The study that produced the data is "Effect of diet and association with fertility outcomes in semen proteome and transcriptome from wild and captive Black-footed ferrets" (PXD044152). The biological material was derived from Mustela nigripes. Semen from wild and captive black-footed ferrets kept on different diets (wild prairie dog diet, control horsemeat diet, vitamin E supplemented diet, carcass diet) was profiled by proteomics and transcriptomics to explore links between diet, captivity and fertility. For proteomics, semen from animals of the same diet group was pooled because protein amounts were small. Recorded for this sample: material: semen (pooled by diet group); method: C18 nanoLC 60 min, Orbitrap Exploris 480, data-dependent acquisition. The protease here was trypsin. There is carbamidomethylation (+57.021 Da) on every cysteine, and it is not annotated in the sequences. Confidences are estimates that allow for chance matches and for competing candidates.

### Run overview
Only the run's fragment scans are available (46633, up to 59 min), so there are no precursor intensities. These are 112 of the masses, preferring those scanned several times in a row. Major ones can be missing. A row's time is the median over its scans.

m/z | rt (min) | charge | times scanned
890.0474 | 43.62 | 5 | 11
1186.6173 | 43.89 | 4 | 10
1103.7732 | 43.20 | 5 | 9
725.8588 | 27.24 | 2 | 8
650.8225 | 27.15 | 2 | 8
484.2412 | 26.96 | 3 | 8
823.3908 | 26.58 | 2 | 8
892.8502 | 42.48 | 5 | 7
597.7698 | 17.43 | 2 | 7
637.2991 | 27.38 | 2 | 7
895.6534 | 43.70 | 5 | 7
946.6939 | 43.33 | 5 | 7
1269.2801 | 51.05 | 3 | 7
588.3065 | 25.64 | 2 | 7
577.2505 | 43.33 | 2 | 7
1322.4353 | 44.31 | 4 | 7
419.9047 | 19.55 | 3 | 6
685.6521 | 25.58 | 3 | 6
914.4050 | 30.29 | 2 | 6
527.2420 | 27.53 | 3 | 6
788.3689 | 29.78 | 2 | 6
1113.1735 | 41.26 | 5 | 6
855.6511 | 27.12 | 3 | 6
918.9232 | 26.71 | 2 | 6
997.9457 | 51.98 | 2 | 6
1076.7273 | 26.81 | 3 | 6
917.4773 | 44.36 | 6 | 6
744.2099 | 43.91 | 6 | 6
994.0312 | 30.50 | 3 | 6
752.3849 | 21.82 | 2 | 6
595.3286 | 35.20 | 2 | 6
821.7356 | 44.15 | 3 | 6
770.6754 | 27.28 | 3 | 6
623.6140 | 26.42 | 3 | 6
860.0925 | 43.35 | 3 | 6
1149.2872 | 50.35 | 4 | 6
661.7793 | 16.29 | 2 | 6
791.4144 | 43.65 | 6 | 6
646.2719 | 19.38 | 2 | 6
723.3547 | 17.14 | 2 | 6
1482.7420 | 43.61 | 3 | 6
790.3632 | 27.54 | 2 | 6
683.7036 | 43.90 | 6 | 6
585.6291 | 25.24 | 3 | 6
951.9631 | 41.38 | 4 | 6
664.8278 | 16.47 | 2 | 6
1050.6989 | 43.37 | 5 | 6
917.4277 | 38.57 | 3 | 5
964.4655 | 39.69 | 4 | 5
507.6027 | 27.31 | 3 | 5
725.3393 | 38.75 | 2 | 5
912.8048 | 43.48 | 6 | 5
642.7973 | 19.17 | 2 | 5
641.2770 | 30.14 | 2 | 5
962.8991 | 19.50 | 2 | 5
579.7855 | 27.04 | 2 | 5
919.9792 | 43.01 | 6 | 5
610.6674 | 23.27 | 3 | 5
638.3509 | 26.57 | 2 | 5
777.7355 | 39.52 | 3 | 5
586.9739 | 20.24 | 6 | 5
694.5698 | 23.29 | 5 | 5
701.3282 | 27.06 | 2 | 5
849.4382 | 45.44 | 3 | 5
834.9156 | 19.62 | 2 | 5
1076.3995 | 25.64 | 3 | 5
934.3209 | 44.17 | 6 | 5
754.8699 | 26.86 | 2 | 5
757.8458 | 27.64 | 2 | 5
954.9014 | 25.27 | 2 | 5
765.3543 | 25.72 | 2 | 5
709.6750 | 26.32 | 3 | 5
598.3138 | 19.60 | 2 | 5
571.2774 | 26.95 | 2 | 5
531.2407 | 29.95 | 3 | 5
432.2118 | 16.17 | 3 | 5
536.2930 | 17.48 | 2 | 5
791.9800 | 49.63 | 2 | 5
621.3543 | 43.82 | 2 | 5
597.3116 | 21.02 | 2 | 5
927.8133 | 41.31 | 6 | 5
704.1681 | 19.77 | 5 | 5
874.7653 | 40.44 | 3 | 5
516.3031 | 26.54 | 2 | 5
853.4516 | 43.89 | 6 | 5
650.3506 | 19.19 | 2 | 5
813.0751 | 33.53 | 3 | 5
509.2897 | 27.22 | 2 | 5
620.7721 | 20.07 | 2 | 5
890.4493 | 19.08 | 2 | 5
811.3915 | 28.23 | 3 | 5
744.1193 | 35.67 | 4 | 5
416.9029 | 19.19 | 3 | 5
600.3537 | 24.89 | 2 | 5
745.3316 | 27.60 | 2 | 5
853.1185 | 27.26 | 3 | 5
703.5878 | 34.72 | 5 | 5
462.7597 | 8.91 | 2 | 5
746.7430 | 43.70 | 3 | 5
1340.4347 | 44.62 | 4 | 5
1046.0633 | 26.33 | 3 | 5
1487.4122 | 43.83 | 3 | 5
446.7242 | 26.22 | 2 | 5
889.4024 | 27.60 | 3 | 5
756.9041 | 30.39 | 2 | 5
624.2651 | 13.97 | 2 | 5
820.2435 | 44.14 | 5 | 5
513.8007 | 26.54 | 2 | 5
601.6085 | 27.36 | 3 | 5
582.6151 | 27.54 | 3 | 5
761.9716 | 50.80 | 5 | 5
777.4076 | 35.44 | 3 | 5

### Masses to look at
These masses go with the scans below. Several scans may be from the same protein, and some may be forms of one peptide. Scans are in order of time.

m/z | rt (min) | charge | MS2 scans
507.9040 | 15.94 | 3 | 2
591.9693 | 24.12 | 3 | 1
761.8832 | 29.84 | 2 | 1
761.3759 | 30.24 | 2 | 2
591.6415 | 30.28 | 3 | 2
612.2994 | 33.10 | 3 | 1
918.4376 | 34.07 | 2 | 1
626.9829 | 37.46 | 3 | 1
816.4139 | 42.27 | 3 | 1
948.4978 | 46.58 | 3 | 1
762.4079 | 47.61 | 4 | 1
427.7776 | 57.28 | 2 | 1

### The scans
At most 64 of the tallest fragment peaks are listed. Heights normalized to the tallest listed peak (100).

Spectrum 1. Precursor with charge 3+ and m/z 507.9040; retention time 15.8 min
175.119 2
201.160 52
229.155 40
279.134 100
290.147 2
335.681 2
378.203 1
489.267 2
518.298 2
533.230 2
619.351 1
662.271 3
Annotation: 175.119 [y1 +R], 290.147 [y2 +D], 533.230 [y4 +QD], 662.271 [y5 +E]
Top hit: YDKGPWLEQDDR - probable, 90%

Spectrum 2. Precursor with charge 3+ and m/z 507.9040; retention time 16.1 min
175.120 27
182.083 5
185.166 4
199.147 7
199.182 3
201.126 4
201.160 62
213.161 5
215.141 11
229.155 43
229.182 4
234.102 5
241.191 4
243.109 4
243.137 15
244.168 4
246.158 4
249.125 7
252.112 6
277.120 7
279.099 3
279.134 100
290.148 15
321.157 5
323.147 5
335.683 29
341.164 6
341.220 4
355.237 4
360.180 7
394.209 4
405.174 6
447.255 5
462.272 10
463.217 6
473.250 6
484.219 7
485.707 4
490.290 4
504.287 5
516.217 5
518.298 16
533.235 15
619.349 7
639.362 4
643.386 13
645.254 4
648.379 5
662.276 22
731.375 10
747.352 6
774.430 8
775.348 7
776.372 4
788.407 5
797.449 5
Same precursor as scan 1 and at about the same time. Recurring here: that scan's y1, y2, y4 and y5.
Annotation: 175.120 [y1 +R], 290.148 [y2 +D], 405.174 [y3 +D], 533.235 [y4 +Q], 662.276 [y5 +E], 279.099 [b2 +YD], 747.352 [b6], 645.254 [y5-NH3]
Top hit: YDKGPWLEQDDR - confident, 99%

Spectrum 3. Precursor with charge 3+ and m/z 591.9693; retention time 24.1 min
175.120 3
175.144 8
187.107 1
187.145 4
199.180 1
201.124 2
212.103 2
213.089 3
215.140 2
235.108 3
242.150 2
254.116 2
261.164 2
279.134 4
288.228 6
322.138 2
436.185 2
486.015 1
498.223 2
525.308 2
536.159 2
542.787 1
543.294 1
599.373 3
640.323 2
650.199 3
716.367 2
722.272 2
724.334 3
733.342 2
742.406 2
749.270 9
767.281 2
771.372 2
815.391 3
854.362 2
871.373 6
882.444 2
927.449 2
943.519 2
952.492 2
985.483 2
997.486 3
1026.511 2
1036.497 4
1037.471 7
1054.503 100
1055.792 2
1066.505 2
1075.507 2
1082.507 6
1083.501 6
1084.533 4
Annotation: 525.308 [y4], 640.323 [y5 +N(deam)], 882.444 [y7 +IE], 997.486 [y8 +D], 215.140 [b2 +IT], 771.372 [y13-H2O++], 187.145 [a2]
Top hit: ITSAYLQDIEN(deam)SYKK - possible, 50%

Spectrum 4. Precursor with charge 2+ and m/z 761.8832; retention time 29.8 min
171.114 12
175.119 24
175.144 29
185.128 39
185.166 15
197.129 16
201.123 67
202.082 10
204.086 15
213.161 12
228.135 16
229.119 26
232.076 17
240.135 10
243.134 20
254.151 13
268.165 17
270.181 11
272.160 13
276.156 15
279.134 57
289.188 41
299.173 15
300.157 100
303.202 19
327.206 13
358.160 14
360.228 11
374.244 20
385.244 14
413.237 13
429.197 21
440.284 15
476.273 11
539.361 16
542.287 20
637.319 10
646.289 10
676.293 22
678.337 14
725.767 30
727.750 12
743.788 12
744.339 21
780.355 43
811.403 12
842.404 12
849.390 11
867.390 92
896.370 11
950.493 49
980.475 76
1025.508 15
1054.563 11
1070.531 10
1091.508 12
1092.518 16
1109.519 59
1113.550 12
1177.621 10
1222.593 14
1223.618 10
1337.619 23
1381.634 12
Annotation: 276.156 [y2 +EK], 476.273 [y4 +SI], 780.355 [y7 +GSC], 867.390 [y8 +S], 980.475 [y9 +L], 1109.519 [y10 +E], 1222.593 [y11 +I], 1337.619 [y12 +D], 185.128 [b2 +AL], 300.157 [b3 +D], 413.237 [b4 +I], 542.287 [b5 +E], 849.390 [y8-H2O], 1091.508 [y10-H2O], 272.160 [a3], 385.244 [a4], 358.160 [int. DIE], 1092.518 [y10-H2O M+1]
Top hit: ALDIELSGSCSIEK as its M+1 isotope - confident, 99%

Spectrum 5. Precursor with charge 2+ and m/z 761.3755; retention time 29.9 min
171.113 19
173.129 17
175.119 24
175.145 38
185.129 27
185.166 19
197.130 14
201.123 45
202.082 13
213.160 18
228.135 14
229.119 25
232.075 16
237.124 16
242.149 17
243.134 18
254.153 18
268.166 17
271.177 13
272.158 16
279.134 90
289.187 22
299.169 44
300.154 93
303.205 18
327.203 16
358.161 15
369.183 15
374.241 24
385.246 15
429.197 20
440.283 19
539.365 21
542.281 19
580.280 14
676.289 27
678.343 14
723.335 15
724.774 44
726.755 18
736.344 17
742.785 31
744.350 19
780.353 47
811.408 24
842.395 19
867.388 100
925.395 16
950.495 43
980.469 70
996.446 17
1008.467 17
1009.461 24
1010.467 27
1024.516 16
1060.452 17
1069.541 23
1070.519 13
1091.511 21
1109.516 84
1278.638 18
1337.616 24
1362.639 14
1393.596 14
Annotation: 723.335 [y6], 780.353 [y7 +G], 867.388 [y8 +S], 980.469 [y9 +L], 1109.516 [y10 +E], 1337.616 [y12 +DI], 185.129 [b2 +AL], 300.154 [b3 +D], 542.281 [b5 +IE], 1091.511 [y10-H2O], 272.158 [a3], 358.161 [int. DIE]
Top hit: ALDIELSGSCSIEK - confident, 99%

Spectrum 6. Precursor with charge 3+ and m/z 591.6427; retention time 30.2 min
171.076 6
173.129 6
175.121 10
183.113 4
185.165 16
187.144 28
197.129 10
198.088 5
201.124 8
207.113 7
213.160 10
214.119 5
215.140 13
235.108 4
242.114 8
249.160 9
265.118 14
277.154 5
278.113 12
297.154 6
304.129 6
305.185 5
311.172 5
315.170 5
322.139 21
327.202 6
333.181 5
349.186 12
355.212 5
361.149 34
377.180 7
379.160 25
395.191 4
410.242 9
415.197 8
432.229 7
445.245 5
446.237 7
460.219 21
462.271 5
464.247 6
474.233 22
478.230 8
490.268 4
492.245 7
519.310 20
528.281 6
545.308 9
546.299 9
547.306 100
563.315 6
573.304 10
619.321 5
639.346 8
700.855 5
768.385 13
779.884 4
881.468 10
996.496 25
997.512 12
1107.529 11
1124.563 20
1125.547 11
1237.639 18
Annotation: 639.346 [y5], 768.385 [y6 +E], 881.468 [y7 +I], 996.496 [y8 +D], 1124.563 [y9 +Q], 1237.639 [y10 +L], 619.321 [y10++], 700.855 [y11++ +Y], 779.884 [y13++ +SA], 215.140 [b2 +IT], 311.172 [y5-H2O++], 432.229 [y7-H2O++], 1107.529 [y9-NH3], 197.129 [b2-H2O], 187.144 [a2], 304.129 [int. SAY-H2O], 322.139 [int. SAY]
Top hit: ITSAYLQDIENSYKK - confident, 99%

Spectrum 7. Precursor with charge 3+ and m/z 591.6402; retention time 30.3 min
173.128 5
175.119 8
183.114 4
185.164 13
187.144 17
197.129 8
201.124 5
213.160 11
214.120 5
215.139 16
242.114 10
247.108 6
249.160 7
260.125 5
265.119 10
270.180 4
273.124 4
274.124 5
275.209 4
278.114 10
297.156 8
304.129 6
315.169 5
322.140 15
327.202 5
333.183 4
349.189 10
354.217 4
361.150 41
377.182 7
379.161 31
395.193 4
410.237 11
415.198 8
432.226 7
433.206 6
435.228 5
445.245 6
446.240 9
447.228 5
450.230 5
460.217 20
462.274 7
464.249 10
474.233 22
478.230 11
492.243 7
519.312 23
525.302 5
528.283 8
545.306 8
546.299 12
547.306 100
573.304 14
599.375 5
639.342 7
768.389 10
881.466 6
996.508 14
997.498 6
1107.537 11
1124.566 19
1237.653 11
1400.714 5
Same precursor as scan 6 and at about the same time. The peaks in common include scan 6's b2, y5, y6, y7, y8, y9 and y10.
Annotation: 275.209 [y2 +KK], 525.302 [y4 +SY], 639.342 [y5 +N], 768.389 [y6 +E], 881.466 [y7 +I], 996.508 [y8 +D], 1124.566 [y9 +Q], 1237.653 [y10 +L], 1400.714 [y11 +Y], 215.139 [b2 +IT], 1107.537 [y9-NH3], 197.129 [b2-H2O], 187.144 [a2]
Top hit: ITSAYLQDIENSYKK - confident, 99%

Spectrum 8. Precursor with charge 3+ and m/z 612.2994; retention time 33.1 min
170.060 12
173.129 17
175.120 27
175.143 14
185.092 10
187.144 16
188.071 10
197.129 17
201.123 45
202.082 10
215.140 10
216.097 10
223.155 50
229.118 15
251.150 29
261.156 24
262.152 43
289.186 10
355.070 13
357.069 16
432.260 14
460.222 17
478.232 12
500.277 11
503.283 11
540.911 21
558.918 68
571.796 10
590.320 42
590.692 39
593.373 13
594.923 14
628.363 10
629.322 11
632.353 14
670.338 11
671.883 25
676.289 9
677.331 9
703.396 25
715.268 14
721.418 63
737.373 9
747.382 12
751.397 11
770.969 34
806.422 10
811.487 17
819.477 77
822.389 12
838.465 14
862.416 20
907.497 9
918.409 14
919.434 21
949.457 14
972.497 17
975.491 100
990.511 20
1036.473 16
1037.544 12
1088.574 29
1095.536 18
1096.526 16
Annotation: 261.156 [y2 +NK], 503.283 [y4 +LE], 590.320 [y5 +S], 703.396 [y6 +I], 990.511 [y9 +GTE], 972.497 [y9-H2O], 715.268 [b6-NH3]
Top hit: WNTDNTLGTEISLENK - probable, 90%

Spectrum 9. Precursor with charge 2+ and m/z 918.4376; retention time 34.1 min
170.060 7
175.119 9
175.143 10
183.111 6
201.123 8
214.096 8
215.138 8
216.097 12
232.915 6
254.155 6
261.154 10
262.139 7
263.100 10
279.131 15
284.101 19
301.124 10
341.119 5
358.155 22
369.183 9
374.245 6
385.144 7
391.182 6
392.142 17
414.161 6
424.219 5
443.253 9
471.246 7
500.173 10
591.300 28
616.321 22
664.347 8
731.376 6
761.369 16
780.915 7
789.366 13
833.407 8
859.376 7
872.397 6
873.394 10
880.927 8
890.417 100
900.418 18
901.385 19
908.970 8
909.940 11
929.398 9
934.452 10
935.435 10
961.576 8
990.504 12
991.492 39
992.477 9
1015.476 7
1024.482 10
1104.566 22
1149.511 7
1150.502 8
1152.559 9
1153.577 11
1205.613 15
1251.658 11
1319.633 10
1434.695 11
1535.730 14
Against scan 8, the neutral mass is about 0.98 Da heavier. Moved by the same mass: scan 8's y2 to 262.139, y5 to 591.300, y9 to 991.492.
Annotation: 262.139 [y2 +N(deam)K], 391.182 [y3 +E], 591.300 [y5 +SL], 991.492 [y9], 1104.566 [y10 +L], 1205.613 [y11 +T], 1434.695 [y13 +DN], 1535.730 [y14 +T], 301.124 [b2 +WN], 284.101 [b2-NH3], 385.144 [b3-NH3], 500.173 [b4-NH3], 909.940 [p-NH3++]
Top hit: WNTDNTLGTEISLEN(deam)K - probable, 95%

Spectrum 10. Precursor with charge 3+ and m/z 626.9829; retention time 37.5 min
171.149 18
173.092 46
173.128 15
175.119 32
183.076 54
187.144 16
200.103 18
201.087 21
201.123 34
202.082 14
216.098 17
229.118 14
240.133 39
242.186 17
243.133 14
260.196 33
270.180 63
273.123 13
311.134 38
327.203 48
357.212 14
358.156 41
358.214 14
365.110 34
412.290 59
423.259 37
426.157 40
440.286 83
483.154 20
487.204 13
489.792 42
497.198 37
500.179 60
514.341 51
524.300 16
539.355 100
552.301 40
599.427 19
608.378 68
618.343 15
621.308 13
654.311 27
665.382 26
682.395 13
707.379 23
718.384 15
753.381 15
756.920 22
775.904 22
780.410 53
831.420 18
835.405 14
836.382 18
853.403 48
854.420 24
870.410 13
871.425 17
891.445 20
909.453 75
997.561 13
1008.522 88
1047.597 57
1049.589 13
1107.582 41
Annotation: 260.196 [y2 +LK], 423.259 [y3 +Y], 552.301 [y4 +E], 665.382 [y5 +I], 780.410 [y6 +D], 909.453 [y7 +E], 1008.522 [y8 +V], 1107.582 [y9 +V], 618.343 [y10++ +K], 718.384 [y12++ +AE], 775.904 [y13++ +D], 201.087 [b2 +EA], 242.186 [y2-H2O], 891.445 [y7-H2O], 831.420 [y14-NH3++], 183.076 [b2-H2O], 311.134 [b3-H2O], 426.157 [b4-H2O], 497.198 [b5-H2O], 853.403 [b8-H2O], 173.092 [a2], 621.308 [p-NH3+++], 357.212 [int. EKV], 487.204 [int. EDIE]
Top hit: EAQDAEKVVEDIEYLK - confident, 99%

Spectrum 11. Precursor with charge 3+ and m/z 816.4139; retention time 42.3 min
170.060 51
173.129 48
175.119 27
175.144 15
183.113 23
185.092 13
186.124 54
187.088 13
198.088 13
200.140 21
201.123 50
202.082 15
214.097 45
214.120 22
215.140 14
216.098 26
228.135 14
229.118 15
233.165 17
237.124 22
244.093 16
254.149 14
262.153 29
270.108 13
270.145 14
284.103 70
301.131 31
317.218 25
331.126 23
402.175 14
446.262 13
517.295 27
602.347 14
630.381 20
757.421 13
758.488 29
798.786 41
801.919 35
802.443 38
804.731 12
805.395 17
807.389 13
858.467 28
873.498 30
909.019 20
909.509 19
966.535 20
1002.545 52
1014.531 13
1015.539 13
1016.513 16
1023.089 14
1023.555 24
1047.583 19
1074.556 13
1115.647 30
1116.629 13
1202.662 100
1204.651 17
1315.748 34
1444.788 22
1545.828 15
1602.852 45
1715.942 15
Relative to scan 9, this peptide measures about 611.36 Da heavier. Shared peaks include scan 9's b2. Shifted by that mass: that scan's y2 to 873.498 (y8 here), y3 to 1002.545 (y9 here), y5 to 1202.662 (y11 here), y9 to 1602.852 (y15 here), y10 to 1715.942 (y16 here).
Annotation: 317.218 [y3 +GLK], 446.262 [y4 +E], 517.295 [y5 +A], 630.381 [y6 +L], 758.488 [y7 +K], 873.498 [y8 +N(deam)], 1002.545 [y9 +E], 1115.647 [y10 +L], 1202.662 [y11 +S], 1315.748 [y12 +I], 1444.788 [y13 +E], 1545.828 [y14 +T], 1602.852 [y15 +G], 801.919 [y15++], 1715.942 [y16 +L], 858.467 [y16++], 301.131 [b2 +WN], 402.175 [b3 +T], 1014.531 [y19-H2O++], 284.103 [b2-NH3], 173.129 [int. IS-CO], 183.113 [int. IS-H2O], 198.088 [int. NT-H2O], 201.123 [int. IS], 215.140 [int. TL], 216.098 [int. NT], 331.126 [int. NTD]
Top hit: WNTDNTLGTEISLEN(deam)KLAEGLK - confident, 99%

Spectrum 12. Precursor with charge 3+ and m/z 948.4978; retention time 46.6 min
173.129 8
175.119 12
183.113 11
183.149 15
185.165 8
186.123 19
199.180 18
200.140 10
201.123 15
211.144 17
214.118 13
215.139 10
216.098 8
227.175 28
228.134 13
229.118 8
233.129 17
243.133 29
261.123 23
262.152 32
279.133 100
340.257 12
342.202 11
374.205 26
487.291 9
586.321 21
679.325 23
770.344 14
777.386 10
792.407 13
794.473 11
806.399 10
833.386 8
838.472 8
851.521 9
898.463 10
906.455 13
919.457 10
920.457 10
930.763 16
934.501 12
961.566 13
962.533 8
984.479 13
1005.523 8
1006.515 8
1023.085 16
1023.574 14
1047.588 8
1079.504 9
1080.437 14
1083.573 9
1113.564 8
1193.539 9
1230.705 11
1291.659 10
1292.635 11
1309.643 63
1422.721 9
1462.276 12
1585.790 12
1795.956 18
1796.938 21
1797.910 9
Annotation: 175.119 [y1 +R], 770.344 [y7], 984.479 [y9 +TI], 1083.573 [y10 +V], 1309.643 [y12 +PE], 1422.721 [y13 +L], 1585.790 [y14 +Y], 1795.956 [y16 +PI], 898.463 [y16++], 1005.523 [y18++ +TI], 243.133 [b2 +LE], 342.202 [b3 +V], 1291.659 [y12-H2O], 1292.635 [y12-NH3], 215.139 [a2], 374.205 [int. PIY], 487.291 [int. IPIY]
Top hit: LEVLN(deam)YTTIPIYLPEVTIGAHQSDR - likely, 75% or LEVLNYTTIPIYLPEVTIGAHQSDR as its M+1 isotope - unlikely, 15%
Deamidation and a 13C precursor both add about 1 Da.

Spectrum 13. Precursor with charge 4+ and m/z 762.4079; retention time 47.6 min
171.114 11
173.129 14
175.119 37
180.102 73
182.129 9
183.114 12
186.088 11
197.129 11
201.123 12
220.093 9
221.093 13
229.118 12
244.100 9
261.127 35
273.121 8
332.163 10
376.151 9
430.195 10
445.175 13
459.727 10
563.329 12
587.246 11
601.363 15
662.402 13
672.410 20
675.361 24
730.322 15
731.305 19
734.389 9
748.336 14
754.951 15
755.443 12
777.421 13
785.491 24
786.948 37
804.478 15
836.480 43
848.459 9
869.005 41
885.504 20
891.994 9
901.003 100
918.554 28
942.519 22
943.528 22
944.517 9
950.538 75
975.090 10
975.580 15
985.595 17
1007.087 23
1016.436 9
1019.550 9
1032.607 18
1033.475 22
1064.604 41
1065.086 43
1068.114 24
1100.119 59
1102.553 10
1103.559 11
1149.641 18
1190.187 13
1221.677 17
Annotation: nothing assigned
Top hit: unknown

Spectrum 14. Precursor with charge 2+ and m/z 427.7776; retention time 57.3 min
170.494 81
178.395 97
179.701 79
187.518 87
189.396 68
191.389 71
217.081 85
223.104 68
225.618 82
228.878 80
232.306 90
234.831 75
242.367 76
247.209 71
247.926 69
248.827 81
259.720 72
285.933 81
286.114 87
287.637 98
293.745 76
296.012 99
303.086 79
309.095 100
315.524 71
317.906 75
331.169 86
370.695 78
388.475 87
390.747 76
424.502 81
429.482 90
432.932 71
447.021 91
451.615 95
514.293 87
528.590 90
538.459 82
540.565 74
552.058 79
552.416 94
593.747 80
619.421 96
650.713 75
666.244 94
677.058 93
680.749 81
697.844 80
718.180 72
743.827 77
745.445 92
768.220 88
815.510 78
Annotation: nothing assigned
Top hit: not identified

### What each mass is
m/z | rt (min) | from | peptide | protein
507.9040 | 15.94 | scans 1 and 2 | YDKGPWLEQDDR | NDUFA10
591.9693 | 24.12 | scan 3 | ITSAYLQDIEN(deam)SYKK (uncertain) | NDUFA10, if the peptide is right
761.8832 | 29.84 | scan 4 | ALDIELSGSCSIEK as its M+1 isotope | NDUFA10
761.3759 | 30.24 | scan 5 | ALDIELSGSCSIEK | NDUFA10
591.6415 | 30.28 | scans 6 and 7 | ITSAYLQDIENSYKK | NDUFA10
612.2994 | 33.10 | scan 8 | WNTDNTLGTEISLENK | VDAC3
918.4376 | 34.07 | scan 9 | WNTDNTLGTEISLEN(deam)K | VDAC3
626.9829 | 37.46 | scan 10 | EAQDAEKVVEDIEYLK | NDUFA10
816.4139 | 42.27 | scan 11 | WNTDNTLGTEISLEN(deam)KLAEGLK | VDAC3
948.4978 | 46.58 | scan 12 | LEVLN(deam)YTTIPIYLPEVTIGAHQSDR (uncertain) | NDUFA10
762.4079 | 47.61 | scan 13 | unlabelled | -
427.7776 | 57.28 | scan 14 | unlabelled | -

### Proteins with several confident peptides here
- Scans 1, 2, 4, 5, 6, 7, 10 and 12: 5 peptides of NADH dehydrogenase [ubiquinone] 1 alpha subcomplex subunit 10, mitochondrial (NDUFA10, M3XM24, Mustela putorius). These scans cover residues 103-116, 229-243, 262-289 and 302-326 of its 355 residues. Scan 3 may belong here too.
- Scans 8, 9 and 11: 2 peptides of Non-selective voltage-gated ion channel VDAC3 (VDAC3, M3YMR6, Mustela putorius). These scans cover residues 84-105 of its 292 residues.